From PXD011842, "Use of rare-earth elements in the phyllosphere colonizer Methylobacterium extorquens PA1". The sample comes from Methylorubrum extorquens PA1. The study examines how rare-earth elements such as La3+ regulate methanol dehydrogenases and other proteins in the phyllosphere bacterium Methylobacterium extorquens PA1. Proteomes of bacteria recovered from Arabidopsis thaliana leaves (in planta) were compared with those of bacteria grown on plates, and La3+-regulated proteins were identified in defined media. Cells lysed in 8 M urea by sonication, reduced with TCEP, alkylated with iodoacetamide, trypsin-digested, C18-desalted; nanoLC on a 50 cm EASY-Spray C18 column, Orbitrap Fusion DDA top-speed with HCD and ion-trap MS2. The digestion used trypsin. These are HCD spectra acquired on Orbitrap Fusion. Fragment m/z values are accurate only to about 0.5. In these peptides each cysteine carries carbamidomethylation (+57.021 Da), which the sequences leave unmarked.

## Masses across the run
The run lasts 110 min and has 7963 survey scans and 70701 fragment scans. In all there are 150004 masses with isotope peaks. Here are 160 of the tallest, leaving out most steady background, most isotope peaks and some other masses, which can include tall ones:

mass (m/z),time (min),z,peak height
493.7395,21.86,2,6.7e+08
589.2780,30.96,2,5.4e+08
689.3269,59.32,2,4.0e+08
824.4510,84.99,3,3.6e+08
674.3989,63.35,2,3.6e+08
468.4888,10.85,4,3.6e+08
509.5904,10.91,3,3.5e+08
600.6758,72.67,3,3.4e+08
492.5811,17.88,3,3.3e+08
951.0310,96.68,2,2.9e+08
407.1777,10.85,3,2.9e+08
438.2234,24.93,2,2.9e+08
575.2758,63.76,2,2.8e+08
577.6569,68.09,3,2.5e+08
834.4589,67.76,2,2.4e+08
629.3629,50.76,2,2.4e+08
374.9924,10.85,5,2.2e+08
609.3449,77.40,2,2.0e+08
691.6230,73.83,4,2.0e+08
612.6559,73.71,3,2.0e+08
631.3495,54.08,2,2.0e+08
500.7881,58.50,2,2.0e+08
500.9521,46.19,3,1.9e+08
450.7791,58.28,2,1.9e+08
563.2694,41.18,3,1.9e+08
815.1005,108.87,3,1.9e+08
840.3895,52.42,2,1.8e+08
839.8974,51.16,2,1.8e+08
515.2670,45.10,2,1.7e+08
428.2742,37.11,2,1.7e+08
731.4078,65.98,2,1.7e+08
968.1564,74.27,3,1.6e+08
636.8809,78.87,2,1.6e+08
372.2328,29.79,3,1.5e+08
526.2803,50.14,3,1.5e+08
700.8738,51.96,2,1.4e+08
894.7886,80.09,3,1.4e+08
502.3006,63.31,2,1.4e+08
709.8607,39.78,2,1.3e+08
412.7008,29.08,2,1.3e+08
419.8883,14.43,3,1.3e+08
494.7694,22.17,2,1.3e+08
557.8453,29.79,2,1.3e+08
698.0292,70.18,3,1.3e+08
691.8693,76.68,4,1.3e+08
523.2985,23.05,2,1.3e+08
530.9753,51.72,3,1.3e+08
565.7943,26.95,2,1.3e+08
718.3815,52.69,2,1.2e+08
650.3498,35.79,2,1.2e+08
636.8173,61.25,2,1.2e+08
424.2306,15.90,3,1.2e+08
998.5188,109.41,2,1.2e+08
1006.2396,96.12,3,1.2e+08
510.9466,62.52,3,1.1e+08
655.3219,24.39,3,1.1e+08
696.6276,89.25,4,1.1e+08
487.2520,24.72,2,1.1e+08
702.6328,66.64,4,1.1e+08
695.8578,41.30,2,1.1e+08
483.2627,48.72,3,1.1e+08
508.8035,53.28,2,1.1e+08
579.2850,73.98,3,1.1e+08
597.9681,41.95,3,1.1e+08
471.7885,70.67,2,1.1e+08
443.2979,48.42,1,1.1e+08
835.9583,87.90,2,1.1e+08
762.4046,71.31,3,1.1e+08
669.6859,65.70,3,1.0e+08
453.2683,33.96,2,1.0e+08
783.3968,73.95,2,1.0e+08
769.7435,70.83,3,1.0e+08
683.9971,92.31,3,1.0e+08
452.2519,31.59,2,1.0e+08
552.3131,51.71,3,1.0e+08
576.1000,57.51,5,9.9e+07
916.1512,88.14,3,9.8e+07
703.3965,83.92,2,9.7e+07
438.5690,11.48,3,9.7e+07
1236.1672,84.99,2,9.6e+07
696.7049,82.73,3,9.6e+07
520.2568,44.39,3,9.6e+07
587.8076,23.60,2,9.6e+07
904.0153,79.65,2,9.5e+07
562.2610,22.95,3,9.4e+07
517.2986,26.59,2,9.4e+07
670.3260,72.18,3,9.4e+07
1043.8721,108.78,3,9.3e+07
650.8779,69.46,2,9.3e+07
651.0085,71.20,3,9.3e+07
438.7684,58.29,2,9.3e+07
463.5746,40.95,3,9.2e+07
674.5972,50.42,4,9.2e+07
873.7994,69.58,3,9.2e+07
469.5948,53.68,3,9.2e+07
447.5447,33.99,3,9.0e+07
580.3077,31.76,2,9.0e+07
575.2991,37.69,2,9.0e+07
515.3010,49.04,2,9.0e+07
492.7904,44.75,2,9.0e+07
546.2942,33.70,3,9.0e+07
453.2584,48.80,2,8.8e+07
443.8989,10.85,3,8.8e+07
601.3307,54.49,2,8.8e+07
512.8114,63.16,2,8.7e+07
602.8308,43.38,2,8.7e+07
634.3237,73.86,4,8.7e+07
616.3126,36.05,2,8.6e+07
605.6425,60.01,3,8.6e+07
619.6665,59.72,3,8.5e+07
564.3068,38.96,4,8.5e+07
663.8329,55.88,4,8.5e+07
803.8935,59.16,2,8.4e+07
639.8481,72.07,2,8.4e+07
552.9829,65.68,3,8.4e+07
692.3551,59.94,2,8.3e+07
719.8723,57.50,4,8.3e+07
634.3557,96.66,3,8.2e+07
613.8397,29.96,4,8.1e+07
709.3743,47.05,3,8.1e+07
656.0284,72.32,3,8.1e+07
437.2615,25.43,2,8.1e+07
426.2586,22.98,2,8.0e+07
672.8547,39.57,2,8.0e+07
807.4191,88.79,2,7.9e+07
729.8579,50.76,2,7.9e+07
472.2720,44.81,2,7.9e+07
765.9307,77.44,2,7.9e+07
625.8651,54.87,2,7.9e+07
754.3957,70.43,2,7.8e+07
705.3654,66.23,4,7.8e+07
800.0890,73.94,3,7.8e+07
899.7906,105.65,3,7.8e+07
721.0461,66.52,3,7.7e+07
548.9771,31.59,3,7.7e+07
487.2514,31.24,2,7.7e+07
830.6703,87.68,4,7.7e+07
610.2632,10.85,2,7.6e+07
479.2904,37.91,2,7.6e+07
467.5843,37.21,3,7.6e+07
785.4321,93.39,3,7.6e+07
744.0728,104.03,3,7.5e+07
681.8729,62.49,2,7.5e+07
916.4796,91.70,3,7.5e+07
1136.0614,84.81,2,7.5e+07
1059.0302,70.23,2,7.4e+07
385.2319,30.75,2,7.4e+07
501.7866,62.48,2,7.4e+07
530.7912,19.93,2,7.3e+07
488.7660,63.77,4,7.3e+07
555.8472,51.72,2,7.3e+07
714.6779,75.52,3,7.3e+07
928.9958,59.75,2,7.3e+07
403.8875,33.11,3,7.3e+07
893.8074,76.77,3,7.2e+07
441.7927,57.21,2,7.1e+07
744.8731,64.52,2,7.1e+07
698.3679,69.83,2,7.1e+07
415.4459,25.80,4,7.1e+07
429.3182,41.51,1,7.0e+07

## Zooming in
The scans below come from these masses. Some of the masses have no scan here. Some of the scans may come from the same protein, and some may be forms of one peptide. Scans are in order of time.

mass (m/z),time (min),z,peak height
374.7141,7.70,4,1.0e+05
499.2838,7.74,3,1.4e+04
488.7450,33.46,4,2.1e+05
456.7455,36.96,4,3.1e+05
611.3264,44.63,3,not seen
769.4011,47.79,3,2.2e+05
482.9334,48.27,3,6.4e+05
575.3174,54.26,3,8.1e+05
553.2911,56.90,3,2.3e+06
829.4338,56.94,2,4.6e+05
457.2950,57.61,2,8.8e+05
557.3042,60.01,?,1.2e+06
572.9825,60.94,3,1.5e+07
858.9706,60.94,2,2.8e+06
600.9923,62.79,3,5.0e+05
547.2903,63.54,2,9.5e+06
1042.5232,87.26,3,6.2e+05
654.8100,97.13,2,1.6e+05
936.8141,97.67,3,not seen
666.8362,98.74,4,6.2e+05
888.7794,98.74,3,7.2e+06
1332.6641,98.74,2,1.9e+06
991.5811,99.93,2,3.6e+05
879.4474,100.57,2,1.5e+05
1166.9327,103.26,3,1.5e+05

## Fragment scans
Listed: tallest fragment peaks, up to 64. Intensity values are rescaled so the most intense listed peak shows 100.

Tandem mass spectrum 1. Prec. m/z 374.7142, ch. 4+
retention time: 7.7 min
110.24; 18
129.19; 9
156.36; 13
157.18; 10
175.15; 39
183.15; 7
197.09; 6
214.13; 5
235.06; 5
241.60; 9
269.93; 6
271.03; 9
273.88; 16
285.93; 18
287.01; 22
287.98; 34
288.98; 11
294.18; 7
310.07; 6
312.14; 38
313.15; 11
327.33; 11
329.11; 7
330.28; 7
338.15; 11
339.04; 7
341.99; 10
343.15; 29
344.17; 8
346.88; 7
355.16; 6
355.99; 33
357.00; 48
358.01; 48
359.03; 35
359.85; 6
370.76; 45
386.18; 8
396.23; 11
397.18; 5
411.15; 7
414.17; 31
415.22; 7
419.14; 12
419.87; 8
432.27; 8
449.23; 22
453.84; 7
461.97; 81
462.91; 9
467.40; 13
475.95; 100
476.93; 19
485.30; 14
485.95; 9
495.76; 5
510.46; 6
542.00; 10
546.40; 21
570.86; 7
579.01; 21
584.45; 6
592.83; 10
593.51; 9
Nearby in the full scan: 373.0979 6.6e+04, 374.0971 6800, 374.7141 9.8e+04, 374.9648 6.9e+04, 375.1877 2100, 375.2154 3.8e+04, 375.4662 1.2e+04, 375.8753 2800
Labelled peaks:
a(1) 129.19
y(1) 175.15
y(2)-H2O 294.18
y(2) 312.14
b(3) 343.15
b(7)(2+) 370.76
a(4) 386.18
b(4)-H2O 396.23
b(4) 414.17
b(4) iso1 415.22
b(8)(2+) 419.14
y(3) 449.23
b(9)(2+) 475.95
y(8)(2+) 485.30
y(9)(2+) 542.00
y(4) 546.40
b(11)(2+) 592.83
Hits:
* RADAIGRPLPHHR, 0.99
Source protein: IucA/IucC family protein (Mchl_4056, B7KZS5, Methylorubrum extorquens)

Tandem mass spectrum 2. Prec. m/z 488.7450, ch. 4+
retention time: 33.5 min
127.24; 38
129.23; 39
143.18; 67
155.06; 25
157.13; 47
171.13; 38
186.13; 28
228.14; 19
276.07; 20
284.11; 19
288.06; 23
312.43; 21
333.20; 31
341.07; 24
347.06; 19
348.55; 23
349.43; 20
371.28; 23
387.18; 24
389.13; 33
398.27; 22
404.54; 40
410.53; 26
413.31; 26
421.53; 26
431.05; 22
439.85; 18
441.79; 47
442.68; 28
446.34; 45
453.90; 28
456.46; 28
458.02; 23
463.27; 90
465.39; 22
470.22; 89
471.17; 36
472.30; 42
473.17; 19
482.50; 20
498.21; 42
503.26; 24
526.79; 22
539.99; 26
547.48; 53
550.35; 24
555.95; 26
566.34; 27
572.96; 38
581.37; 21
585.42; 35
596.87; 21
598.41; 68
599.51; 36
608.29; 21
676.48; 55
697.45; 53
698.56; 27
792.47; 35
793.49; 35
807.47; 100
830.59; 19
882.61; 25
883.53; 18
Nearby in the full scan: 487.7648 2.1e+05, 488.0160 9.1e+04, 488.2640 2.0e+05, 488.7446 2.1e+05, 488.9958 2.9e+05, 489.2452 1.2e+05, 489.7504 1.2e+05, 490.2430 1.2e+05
Labelled peaks:
a(2) 127.24
b(2) 155.06
y(1)-H2O 157.13
y(2) 276.07
y(3) 413.31
y(4) 470.22
y(4) iso1 471.17
y(9)(2+) 498.21
y(5)-NH3 581.37
y(5) 598.41
y(5) iso1 599.51
y(6) 697.45
y(6) iso1 698.56
y(8) 882.61
Hits:
* GPVGHGFASM[+15.9949]LGQVQGHTR, 0.99
Source protein: Formaldehyde activating enzyme homolog (fae, A0A2N9AUZ8, Methylorubrum extorquens)

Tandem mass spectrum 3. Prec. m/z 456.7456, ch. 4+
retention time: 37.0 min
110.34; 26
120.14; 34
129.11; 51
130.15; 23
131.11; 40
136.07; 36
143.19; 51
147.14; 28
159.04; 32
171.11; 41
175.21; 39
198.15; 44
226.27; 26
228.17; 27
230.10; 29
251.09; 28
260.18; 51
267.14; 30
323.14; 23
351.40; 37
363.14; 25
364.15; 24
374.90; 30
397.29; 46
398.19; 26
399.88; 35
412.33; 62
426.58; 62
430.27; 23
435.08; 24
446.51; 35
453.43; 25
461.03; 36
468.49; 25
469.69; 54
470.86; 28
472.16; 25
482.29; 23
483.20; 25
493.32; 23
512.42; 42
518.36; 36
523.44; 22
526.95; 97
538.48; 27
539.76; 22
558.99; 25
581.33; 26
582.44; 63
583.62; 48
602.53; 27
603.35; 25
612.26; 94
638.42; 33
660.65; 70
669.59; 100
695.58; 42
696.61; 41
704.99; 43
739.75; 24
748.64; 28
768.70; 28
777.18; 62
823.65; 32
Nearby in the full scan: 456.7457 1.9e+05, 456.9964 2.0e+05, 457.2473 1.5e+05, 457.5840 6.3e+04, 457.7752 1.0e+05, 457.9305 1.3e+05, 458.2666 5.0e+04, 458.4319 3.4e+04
Labelled peaks:
y(1)-H2O 129.11
a(2) 143.19
y(1) 147.14
b(2) 171.11
y(2) 260.18
y(3) 397.29
y(9)(2+) 526.95
y(5) 582.44
y(11)(2+) 612.26
y(12)(2+) 669.59
y(6) 695.58
y(13)(2+) 704.99
y(14)(2+) 748.64
y(15)(2+) 777.18
y(7) 823.65
Hits:
* IGTGSAN[+0.9840]GLNDKLNAHLK, 0.65
* IGTGSANGLN[+0.9840]DKLNAHLK, 0.25
Same sequence; the site is what is uncertain.
Source protein: YceI family protein (KEC54_04830, A0AAX3WHC0, Methylorubrum extorquens)

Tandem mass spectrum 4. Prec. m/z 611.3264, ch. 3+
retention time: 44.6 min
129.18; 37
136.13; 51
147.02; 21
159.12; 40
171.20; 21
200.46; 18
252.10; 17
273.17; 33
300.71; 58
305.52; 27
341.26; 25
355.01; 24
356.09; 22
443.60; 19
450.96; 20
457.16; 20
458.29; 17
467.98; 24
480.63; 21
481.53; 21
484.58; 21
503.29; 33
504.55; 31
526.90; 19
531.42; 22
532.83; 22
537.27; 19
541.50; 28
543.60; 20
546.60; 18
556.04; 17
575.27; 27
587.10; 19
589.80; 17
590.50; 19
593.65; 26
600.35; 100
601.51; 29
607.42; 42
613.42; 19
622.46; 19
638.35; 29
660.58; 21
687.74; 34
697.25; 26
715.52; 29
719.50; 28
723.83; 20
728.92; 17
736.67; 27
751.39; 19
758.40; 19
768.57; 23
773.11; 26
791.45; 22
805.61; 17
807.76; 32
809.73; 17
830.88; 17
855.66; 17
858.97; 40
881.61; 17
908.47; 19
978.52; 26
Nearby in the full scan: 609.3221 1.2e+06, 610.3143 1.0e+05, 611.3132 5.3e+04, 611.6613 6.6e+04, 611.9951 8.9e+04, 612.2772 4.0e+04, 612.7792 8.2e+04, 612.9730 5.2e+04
Labelled peaks:
y(1)-H2O 129.18
y(1) 147.02
b(2) 252.10
b(9)(2+) 532.83
b(5) 607.42
y(12)(2+) 613.42
b(6)-NH3 719.50
y(8) 768.57
b(15)(2+) 807.76
y(9) 855.66
Hits:
* NHLLEEQLSASAAHIAK, 0.99
Source protein: diguanylate cyclase (TK0001_2693, A0A2N9APL8, Methylorubrum extorquens)

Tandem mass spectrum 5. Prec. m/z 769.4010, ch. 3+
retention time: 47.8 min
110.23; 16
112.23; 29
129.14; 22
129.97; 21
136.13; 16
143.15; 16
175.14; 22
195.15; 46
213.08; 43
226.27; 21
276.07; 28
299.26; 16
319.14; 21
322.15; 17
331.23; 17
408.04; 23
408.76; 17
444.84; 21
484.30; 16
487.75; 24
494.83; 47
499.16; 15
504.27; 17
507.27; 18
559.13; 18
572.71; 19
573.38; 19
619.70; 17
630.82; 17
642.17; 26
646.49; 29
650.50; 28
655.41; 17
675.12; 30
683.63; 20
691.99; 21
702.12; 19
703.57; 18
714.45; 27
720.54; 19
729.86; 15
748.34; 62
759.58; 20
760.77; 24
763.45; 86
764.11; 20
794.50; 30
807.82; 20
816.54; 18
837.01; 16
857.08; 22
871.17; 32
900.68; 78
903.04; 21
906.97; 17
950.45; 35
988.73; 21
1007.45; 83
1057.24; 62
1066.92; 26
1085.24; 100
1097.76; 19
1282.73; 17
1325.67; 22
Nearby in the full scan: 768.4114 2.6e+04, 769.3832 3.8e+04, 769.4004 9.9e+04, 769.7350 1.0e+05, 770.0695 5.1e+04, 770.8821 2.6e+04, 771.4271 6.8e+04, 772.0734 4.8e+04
Labelled peaks:
y(1) 175.14
b(2) 195.15
b(3)-H2O 276.07
y(2) 331.23
b(4) 408.04
y(7)(2+) 408.76
y(9)(2+) 494.83
b(10)(2+) 504.27
b(5) 507.27
y(12)(2+) 650.50
parent-H2O(3+) 763.45
b(8) 794.50
y(15)(2+) or b(17)-H2O(2+) 807.82
y(7) 816.54
y(16)(2+) 857.08
y(17)(2+) 900.68
y(18)(2+) 950.45
b(20)(2+) or y(9) 988.73
b(10) or y(19)(2+) 1007.45
b(21)(2+) 1066.92
y(21)(2+) 1085.24
Hits:
* HGVNVSVTNVPVDGDAAETLRR, 0.99
Source protein: Universal stress protein (KEC54_19260, A0AAX3WDP9, Methylorubrum extorquens)

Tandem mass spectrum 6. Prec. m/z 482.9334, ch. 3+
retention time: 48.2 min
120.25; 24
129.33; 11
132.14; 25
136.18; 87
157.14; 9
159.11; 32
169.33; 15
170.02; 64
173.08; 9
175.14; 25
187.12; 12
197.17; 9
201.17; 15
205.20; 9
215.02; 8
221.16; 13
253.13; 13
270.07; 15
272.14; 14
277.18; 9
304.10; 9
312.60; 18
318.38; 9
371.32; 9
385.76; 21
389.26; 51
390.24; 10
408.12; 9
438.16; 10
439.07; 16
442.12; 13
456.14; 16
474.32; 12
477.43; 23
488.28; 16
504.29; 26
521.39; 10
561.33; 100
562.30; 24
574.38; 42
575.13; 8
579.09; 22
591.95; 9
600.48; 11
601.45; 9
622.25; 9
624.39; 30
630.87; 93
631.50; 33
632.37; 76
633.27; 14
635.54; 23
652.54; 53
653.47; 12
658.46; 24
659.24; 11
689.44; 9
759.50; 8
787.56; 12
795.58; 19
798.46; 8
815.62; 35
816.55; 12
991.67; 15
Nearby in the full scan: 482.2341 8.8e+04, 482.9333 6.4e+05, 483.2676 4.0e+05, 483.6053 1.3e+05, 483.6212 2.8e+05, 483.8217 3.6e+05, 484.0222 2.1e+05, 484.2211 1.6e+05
Labelled peaks:
imm. Y 136.18
y(1)-H2O 157.14
imm. W 159.11
y(1) 175.14
b(4)(2+) 277.18
y(3)-H2O 371.32
y(3) 389.26
y(3) iso1 390.24
y(4) 504.29
y(5) 561.33
y(5) iso1 562.30
y(10)(2+) 574.38
a(5) 624.39
y(11)(2+) 630.87
y(6) 632.37
y(6) iso1 633.27
b(5) 652.54
b(5) iso1 653.47
b(6) 815.62
b(6) iso1 816.55
y(9) 991.67
Hits:
* WLRPVYAGDTIR, 0.99
Source protein: MaoC-like domain-containing protein (TK0001_3408, A0A2N9AS62, Methylorubrum extorquens)

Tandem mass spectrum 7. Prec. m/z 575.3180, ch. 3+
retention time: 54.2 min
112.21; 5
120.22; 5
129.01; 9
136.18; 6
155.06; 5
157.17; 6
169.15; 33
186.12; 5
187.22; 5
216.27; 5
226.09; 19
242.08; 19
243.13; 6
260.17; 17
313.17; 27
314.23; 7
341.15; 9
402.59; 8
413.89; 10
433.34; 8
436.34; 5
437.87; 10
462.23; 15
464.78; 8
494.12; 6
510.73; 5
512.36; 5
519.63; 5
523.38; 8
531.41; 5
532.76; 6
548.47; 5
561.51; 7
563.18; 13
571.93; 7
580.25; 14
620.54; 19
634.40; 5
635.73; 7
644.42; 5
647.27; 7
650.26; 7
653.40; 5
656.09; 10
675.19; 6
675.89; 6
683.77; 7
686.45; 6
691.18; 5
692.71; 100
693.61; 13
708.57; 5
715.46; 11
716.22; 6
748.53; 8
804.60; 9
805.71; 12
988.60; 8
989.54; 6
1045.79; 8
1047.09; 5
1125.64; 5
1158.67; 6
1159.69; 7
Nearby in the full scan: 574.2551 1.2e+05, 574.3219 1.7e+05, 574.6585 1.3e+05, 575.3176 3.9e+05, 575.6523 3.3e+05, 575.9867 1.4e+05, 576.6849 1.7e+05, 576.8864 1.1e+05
Labelled peaks:
imm. F 120.22
y(1)-H2O 129.01
b(3) 242.08
y(2) 260.17
a(4) 313.17
b(4) 341.15
y(7)(2+) 402.59
y(13)(3+) 462.23
y(10)(2+) 523.38
y(11)(2+) 580.25
y(5) 650.26
y(13)(2+) 692.71
y(7) 804.60
y(9) 988.60
y(9) iso1 989.54
y(10) 1045.79
y(11) 1158.67
Hits:
* SGPVPQLGPSPGFKDLK, 0.99
Source protein: MaoC-like domain-containing protein (TK0001_3408, A0A2N9AS62, Methylorubrum extorquens)

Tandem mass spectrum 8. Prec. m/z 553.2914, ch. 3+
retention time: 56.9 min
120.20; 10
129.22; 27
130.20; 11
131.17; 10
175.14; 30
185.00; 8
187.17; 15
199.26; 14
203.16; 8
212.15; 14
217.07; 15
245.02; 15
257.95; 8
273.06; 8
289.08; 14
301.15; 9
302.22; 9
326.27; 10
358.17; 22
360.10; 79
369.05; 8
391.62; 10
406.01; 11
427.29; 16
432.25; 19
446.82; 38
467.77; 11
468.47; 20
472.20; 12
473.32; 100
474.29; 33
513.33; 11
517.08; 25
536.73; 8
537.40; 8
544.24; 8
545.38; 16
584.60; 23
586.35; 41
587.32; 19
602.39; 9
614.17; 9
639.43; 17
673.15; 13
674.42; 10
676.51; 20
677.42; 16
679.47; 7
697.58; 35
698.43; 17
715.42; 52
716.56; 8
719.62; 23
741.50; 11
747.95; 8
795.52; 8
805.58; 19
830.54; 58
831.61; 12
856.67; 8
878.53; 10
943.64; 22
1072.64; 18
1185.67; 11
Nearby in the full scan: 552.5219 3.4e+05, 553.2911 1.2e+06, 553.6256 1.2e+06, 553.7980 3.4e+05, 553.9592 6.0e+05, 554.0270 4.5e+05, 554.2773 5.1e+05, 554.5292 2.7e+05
Labelled peaks:
y(1) 175.14
b(2)-H2O 185.00
b(2) 203.16
y(2) 289.08
b(7)(2+) or y(6)(2+) 358.17
y(3) 360.10
y(8)(2+) or b(9)(2+) 472.20
y(4) 473.32
y(4) iso1 474.29
b(5) 517.08
b(10)(2+) 536.73
y(5) 586.35
y(5) iso1 587.32
b(6) 614.17
b(13)-H2O(2+) 676.51
y(6) or b(7) 715.42
y(7) 830.54
y(7) iso1 831.61
y(8) 943.64
b(10) 1072.64
b(11) 1185.67
Hits:
* AMKGEPTIDELIANR, 0.99
Source protein: Formaldehyde activating enzyme homolog (fae, A0A2N9AUZ8, Methylorubrum extorquens)

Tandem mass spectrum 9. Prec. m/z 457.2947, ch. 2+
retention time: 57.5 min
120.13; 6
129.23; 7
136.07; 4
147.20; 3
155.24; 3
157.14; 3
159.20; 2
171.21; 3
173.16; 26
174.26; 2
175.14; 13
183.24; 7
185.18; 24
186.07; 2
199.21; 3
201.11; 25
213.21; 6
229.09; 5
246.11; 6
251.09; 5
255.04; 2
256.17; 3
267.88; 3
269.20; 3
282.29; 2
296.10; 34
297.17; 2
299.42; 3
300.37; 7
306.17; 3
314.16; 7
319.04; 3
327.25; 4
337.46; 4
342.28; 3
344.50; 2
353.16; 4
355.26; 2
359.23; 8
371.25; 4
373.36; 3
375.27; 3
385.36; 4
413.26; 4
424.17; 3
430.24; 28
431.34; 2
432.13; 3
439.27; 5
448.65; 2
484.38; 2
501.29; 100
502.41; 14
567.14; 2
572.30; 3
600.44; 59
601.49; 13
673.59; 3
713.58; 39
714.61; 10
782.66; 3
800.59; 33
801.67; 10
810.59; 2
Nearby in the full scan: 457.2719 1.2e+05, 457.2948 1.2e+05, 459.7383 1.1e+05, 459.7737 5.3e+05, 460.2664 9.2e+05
Labelled peaks:
y(1)-H2O 157.14
a(2) 173.16
y(1) 175.14
b(2) 201.11
y(2)-NH3 229.09
y(2) 246.11
b(3)-H2O 296.10
b(3) 314.16
y(3) 359.23
y(4) 430.24
y(4) iso1 431.34
b(5) 484.38
y(5) 501.29
y(5) iso1 502.41
y(6) 600.44
y(6) iso1 601.49
y(7) 713.58
y(7) iso1 714.61
y(8) 800.59
y(8) iso1 801.67
Hits:
* ISLVAAIAR, 0.99
Source protein: Dihydrofolate reductase (dfrA, Q8KQF3, Methylorubrum extorquens)

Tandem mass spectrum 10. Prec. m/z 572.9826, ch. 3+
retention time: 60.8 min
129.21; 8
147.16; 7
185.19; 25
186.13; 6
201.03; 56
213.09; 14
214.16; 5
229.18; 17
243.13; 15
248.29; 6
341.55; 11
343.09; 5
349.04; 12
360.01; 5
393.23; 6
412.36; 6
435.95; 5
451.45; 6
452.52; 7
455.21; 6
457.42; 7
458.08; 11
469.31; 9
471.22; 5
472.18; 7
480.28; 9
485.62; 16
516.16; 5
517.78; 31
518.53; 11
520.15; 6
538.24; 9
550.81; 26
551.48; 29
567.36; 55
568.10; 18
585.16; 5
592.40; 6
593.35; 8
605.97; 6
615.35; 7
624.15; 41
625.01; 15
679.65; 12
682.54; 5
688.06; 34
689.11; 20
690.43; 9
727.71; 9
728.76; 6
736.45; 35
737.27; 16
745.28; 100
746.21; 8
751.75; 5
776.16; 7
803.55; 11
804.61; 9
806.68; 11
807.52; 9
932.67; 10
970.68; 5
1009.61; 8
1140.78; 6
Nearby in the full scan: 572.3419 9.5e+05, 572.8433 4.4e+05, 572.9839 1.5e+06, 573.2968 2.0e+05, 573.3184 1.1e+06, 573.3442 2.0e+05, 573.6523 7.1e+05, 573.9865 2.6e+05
Labelled peaks:
y(1) 147.16
a(2) 201.03
b(2) 229.18
y(2) 248.29
b(3) 343.09
y(3) 349.04
b(4) 471.22
y(4) 480.28
y(9)(2+) 517.78
y(5) 593.35
y(11)(2+) 624.15
y(12)(2+) 688.06
y(13)(2+) 745.28
Hits:
* DLNQLVRPSTIMTTK, 0.99
Source protein: Formaldehyde activating enzyme homolog (fae, A0A2N9AUZ8, Methylorubrum extorquens)

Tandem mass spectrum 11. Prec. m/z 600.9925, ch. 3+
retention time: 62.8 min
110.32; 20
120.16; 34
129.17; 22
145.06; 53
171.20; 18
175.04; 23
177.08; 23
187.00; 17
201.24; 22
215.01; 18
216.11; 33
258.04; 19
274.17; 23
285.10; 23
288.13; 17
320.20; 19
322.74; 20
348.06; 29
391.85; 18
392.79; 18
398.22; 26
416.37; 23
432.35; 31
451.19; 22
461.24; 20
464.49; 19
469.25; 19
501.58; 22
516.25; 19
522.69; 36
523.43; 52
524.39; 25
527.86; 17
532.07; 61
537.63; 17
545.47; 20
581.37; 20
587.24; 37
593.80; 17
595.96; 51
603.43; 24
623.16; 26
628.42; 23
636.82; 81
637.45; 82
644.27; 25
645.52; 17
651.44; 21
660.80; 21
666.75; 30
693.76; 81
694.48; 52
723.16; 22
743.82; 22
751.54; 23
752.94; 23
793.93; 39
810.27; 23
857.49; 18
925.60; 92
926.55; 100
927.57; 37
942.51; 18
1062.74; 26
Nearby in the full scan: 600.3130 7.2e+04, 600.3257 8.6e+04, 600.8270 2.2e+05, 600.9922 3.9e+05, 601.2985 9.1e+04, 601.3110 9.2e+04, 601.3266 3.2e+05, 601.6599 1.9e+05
Labelled peaks:
imm. H 110.32
b(2) 145.06
y(1) 175.04
b(3) 216.11
y(5)(2+) 274.17
b(4)-H2O or y(3)-H2O 285.10
y(6)(2+) 322.74
y(11)(3+) 392.79
b(5)-H2O 398.22
b(5) 416.37
y(4) 432.35
b(11)(2+) 522.69
y(10)(2+) 532.07
y(12)(2+) 636.82
y(6) 644.27
y(13)(2+) 693.76
y(15)(2+) 793.93
y(17)(2+) 857.49
y(9) 925.60
y(10) 1062.74
Hits:
* SGASLLPIHPALPDEGAR, 0.99
Source protein: IucA/IucC family protein (Mchl_4056, B7KZS5, Methylorubrum extorquens)

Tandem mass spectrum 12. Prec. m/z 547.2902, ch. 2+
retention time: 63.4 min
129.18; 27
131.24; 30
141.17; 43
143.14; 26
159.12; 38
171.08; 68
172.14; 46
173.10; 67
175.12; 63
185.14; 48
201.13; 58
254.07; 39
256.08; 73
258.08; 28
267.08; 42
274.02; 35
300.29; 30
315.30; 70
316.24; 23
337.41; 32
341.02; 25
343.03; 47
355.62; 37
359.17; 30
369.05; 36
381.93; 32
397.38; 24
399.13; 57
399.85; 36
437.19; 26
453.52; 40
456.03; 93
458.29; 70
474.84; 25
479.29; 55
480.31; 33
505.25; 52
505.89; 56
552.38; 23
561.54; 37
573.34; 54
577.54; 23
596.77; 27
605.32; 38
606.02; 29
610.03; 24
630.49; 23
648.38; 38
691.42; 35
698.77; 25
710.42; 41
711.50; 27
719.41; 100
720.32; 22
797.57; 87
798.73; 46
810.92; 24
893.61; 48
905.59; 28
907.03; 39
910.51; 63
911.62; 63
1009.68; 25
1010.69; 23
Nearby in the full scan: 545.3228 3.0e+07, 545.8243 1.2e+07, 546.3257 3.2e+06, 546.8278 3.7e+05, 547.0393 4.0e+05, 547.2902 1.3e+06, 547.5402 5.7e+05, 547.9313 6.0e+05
Labelled peaks: -
Hits: unknown

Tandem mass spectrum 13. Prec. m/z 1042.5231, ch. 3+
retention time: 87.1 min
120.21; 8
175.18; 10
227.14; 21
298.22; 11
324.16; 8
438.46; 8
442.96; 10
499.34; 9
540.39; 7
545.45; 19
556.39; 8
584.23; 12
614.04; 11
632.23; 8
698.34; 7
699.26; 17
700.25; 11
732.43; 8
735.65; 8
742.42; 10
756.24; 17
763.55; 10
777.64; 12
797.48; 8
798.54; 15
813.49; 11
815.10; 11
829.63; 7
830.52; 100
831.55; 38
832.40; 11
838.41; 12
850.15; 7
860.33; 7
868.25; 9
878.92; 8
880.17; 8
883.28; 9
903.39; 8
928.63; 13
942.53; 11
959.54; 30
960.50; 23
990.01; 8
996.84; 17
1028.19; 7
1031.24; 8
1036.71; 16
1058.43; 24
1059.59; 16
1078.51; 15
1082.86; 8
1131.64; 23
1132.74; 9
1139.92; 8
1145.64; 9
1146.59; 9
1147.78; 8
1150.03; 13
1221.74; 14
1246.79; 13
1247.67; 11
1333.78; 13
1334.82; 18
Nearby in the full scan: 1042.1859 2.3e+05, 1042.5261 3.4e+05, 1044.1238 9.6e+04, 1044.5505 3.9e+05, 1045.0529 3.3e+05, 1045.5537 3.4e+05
Labelled peaks:
imm. F 120.21
y(1) 175.18
b(3)-NH3 324.16
y(5) 545.45
b(6)-H2O 698.34
b(7)-H2O 797.48
y(8)-NH3 813.49
y(8) 830.52
y(8) iso1 831.55
y(25)(3+) 880.17
y(9)-NH3 942.53
y(9) 959.54
y(9) iso1 960.50
y(11) 1145.64
y(12) 1246.79
y(12) iso1 1247.67
y(13) 1333.78
Hits:
* QPDFLDVGKFPEATFVSTSVEPTSPTTAR isolated at M+1, 0.90
Source protein: YceI family protein (KEC54_04830, A0AAX3WHC0, Methylorubrum extorquens)

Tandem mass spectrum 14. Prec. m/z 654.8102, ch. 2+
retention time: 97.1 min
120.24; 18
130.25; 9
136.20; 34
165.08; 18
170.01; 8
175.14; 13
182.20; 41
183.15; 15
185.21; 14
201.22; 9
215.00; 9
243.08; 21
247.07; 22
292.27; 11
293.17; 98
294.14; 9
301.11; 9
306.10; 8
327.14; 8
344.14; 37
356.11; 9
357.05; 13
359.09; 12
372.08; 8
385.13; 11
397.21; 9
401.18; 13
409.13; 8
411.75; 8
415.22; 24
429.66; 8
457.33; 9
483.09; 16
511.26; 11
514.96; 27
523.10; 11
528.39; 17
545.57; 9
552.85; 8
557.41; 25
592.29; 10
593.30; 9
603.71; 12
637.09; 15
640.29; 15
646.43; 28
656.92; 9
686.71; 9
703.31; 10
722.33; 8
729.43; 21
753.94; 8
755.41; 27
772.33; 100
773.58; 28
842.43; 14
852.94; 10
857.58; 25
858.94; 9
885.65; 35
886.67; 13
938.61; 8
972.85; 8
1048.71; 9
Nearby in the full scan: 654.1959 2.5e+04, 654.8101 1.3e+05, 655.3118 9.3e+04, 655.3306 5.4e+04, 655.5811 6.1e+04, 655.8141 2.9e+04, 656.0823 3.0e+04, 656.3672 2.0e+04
Labelled peaks:
imm. Y 136.20
y(1) 182.20
y(2)-H2O 293.17
b(2) 344.14
b(3)-H2O 397.21
b(3) 415.22
b(4) 528.39
b(6) 772.33
b(7) 885.65
b(7) iso1 886.67
Hits:
* [+43.0058]-HYALEDIIEY, 0.80
* none of these, 0.20
Source protein: Formaldehyde activating enzyme homolog (fae, A0A2N9AUZ8, Methylorubrum extorquens), if the peptide is right

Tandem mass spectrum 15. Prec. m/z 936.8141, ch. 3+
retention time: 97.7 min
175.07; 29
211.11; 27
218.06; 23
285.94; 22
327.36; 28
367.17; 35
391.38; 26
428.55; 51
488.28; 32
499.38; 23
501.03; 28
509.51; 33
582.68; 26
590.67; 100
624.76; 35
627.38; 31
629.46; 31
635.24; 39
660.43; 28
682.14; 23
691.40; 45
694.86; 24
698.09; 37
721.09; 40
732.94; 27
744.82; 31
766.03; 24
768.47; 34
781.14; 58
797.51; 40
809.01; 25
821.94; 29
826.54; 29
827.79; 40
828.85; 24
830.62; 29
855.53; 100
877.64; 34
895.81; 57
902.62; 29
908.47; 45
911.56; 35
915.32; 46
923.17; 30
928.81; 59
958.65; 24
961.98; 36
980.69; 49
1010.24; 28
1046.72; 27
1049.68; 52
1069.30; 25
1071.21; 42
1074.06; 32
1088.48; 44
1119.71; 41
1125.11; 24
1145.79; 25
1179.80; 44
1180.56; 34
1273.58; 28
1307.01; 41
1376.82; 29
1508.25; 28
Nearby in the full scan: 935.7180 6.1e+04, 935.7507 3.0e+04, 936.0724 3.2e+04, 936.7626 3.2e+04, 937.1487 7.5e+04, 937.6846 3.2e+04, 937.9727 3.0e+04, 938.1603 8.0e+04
Labelled peaks: -
Hits: none found

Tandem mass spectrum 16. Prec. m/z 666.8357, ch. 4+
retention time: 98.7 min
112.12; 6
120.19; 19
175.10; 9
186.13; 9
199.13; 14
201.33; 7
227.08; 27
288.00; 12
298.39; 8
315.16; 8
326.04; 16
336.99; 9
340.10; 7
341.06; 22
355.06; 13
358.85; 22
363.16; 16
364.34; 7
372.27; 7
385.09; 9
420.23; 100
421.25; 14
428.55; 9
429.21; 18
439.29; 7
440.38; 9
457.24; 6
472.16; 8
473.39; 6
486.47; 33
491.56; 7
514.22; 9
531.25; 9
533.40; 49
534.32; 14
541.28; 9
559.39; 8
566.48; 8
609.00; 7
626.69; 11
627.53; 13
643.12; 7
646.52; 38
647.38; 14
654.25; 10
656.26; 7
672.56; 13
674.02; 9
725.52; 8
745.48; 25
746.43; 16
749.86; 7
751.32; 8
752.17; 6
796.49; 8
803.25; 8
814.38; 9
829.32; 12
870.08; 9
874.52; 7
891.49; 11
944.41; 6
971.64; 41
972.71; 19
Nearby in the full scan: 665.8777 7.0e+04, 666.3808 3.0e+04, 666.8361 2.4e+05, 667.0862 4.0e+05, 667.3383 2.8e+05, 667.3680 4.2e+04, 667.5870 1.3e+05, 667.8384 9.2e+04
Labelled peaks:
imm. F 120.19
y(1) 175.10
b(3) 288.00
y(3) 363.16
y(4) 420.23
y(4) iso1 421.25
y(9)(2+) 486.47
a(6) 531.25
y(5) 533.40
y(5) iso1 534.32
b(6)-H2O 541.28
b(6) 559.39
y(6) 646.52
y(6) iso1 647.38
b(7) 672.56
b(8)-H2O 725.52
y(7) 745.48
b(9)-H2O 796.49
b(9) 814.38
y(8) 874.52
y(9) 971.64
y(9) iso1 972.71
Hits:
* TGEATVLAAEGQFTDAMPEVLIGSTR, 0.99
Source protein: Formaldehyde activating enzyme homolog (fae, A0A2N9AUZ8, Methylorubrum extorquens)

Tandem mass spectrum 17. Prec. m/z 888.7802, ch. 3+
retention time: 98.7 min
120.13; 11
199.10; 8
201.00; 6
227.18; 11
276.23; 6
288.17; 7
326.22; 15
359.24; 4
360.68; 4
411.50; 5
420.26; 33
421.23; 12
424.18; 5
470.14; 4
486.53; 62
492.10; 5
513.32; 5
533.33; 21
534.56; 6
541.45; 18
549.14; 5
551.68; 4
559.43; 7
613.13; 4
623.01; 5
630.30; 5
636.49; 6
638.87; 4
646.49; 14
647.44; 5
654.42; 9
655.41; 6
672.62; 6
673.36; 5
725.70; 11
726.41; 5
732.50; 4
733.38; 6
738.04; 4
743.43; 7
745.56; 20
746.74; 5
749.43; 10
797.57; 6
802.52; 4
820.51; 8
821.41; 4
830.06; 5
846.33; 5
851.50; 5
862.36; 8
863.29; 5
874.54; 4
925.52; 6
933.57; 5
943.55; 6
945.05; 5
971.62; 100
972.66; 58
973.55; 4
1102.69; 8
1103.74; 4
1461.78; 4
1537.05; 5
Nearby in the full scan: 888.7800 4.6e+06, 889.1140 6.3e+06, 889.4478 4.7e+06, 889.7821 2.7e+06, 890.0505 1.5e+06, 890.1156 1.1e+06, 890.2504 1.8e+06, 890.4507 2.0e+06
Same neutral mass as scan 16, at another charge and at about the same time. Recurring here: that scan's b(6), y(4), y(5), y(6), y(7), y(8), y(9) and y(9)(2+).
Labelled peaks:
imm. F 120.13
y(2) 276.23
b(3) 288.17
b(4) 359.24
y(4) 420.26
y(4) iso1 421.23
y(9)(2+) 486.53
y(5) 533.33
b(6)-H2O 541.45
b(6) 559.43
y(6) 646.49
y(6) iso1 647.44
b(7)-H2O 654.42
b(8) 743.43
y(7) 745.56
y(7) iso1 746.74
y(8) 874.54
b(10)-H2O 925.52
b(10) 943.55
y(9) 971.62
y(9) iso1 972.66
y(10) 1102.69
y(10) iso1 1103.74
Hits:
* TGEATVLAAEGQFTDAMPEVLIGSTR, 0.99
Source protein: Formaldehyde activating enzyme homolog (fae, A0A2N9AUZ8, Methylorubrum extorquens)

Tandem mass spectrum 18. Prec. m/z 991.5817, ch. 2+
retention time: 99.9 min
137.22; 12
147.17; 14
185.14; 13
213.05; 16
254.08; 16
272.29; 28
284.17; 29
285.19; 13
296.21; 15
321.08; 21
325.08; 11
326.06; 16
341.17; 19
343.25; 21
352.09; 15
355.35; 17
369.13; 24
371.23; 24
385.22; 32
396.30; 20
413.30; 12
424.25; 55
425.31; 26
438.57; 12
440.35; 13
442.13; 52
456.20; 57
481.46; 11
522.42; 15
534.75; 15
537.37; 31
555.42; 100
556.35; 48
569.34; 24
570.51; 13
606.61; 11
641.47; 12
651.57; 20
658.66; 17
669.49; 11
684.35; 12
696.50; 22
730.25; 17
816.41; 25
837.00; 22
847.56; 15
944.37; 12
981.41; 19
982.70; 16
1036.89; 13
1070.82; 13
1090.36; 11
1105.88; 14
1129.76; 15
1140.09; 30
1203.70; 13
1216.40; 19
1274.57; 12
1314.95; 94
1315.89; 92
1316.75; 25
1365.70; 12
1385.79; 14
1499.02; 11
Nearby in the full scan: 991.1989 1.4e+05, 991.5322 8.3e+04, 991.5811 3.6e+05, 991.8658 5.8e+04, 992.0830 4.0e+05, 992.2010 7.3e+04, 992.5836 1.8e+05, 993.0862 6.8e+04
Labelled peaks: -
Hits: no peptide assigned

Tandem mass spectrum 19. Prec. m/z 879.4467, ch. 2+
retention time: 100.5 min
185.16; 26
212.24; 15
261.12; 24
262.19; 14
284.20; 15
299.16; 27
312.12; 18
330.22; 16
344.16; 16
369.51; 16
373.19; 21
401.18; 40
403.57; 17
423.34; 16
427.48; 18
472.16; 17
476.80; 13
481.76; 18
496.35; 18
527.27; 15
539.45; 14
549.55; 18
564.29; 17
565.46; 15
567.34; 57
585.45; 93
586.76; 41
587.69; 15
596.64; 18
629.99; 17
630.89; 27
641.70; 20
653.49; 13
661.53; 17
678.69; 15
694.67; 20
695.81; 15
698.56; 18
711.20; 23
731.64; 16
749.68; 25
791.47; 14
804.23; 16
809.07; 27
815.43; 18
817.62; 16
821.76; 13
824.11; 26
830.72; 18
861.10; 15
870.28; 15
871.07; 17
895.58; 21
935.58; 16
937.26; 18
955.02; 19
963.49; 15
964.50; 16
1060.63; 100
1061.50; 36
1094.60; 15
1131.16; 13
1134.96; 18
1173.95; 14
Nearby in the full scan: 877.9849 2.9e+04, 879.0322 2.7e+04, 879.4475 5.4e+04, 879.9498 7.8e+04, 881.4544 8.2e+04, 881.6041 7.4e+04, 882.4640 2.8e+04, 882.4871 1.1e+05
Labelled peaks:
b(3)-H2O 312.12
b(3) 330.22
y(2)-NH3 344.16
a(4) 373.19
b(4) 401.18
b(5)-H2O 496.35
b(6)-H2O 567.34
b(6) 585.45
b(7) 698.56
y(6)-H2O 791.47
y(8) 963.49
y(9) 1060.63
y(9) iso1 1061.50
Hits:
* DTIALALPGPEDGFWR, 0.99
Source protein: IucA/IucC family protein (Mchl_4056, B7KZS5, Methylorubrum extorquens)

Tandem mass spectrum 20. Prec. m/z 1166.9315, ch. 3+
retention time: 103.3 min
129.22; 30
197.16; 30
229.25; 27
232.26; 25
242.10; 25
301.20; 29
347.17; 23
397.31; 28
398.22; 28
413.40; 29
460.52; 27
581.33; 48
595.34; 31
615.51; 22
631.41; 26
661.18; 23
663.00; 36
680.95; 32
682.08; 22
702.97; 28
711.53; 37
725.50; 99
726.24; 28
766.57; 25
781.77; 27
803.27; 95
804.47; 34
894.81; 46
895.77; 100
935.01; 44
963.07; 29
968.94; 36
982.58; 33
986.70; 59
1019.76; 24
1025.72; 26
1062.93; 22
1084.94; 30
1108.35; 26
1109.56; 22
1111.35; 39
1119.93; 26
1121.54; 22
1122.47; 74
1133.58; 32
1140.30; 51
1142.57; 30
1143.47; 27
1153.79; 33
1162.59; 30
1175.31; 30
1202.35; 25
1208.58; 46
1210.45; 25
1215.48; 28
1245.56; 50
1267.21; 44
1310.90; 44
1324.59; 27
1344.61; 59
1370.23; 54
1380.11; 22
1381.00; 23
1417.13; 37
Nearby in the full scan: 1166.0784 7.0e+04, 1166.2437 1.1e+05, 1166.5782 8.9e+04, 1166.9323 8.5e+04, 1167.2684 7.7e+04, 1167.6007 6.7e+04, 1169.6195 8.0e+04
Labelled peaks:
y(2) 232.26
b(2) 242.10
y(3) 347.17
b(6)-NH3 581.33
b(16)(2+) 725.50
b(8) 726.24
b(17)(2+) 781.77
y(17)(2+) 894.81
y(18)(2+) 968.94
y(10) 1121.54
y(11) 1208.58
Hits:
* KLGLGEAGGSLLAPNALFPSPDALSGACMIEIDGR isolated at M+1, 0.90
Source protein: IucA/IucC family protein (Mchl_4056, B7KZS5, Methylorubrum extorquens)

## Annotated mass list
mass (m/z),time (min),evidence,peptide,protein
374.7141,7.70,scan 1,RADAIGRPLPHHR,IucA/IucC family protein (B7KZS5)
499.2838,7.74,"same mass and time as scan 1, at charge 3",RADAIGRPLPHHR,IucA/IucC family protein (B7KZS5)
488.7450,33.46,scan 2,GPVGHGFASM[+15.9949]LGQVQGHTR,fae
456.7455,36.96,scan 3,IGTGSAN[+0.9840]GLNDKLNAHLK (site uncertain),YceI family protein (A0AAX3WHC0)
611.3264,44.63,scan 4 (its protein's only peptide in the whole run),NHLLEEQLSASAAHIAK,diguanylate cyclase (A0A2N9APL8) (rests on one peptide)
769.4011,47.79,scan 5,HGVNVSVTNVPVDGDAAETLRR,Universal stress protein (A0AAX3WDP9)
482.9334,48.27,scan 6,WLRPVYAGDTIR,MaoC-like domain-containing protein (A0A2N9AS62)
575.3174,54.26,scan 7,SGPVPQLGPSPGFKDLK,MaoC-like domain-containing protein (A0A2N9AS62)
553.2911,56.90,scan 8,AMKGEPTIDELIANR,fae
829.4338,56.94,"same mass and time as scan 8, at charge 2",AMKGEPTIDELIANR,fae
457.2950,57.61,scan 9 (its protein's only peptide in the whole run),ISLVAAIAR,dfrA (rests on one peptide)
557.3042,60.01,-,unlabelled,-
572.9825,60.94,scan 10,DLNQLVRPSTIMTTK,fae
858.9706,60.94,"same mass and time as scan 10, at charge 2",DLNQLVRPSTIMTTK,fae
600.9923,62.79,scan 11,SGASLLPIHPALPDEGAR,IucA/IucC family protein (B7KZS5)
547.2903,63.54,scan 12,unlabelled,-
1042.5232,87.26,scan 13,QPDFLDVGKFPEATFVSTSVEPTSPTTAR isolated at M+1,YceI family protein (A0AAX3WHC0)
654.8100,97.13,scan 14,[+43.0058]-HYALEDIIEY (uncertain),"fae, if the peptide is right"
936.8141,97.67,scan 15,unlabelled,-
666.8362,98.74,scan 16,TGEATVLAAEGQFTDAMPEVLIGSTR,fae
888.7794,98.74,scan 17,TGEATVLAAEGQFTDAMPEVLIGSTR,fae
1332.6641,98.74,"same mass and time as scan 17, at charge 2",TGEATVLAAEGQFTDAMPEVLIGSTR,fae
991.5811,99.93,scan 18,unlabelled,-
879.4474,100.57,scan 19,DTIALALPGPEDGFWR,IucA/IucC family protein (B7KZS5)
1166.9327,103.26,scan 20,KLGLGEAGGSLLAPNALFPSPDALSGACMIEIDGR isolated at M+1,IucA/IucC family protein (B7KZS5)

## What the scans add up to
- Scans 1, 11, 19 and 20: 4 peptides of IucA/IucC family protein (Mchl_4056, B7KZS5, Methylorubrum extorquens). These scans cover residues 182-197, 550-584, 632-649 and 837-849 of its 998 residues.
- Scans 2, 8, 10, 16 and 17: 4 peptides of Formaldehyde activating enzyme homolog (fae, A0A2N9AUZ8, Methylorubrum extorquens). These scans cover residues 11-55, 61-75 and 154-168 of its 182 residues. Scan 14 may belong here too.
- Scans 3 and 13: 2 peptides of YceI family protein (KEC54_04830, A0AAX3WHC0, Methylorubrum extorquens). These scans cover residues 96-142 of its 213 residues.
- Scans 6 and 7: 2 peptides of MaoC-like domain-containing protein (TK0001_3408, A0A2N9AS62, Methylorubrum extorquens). These scans cover residues 254-282 of its 332 residues.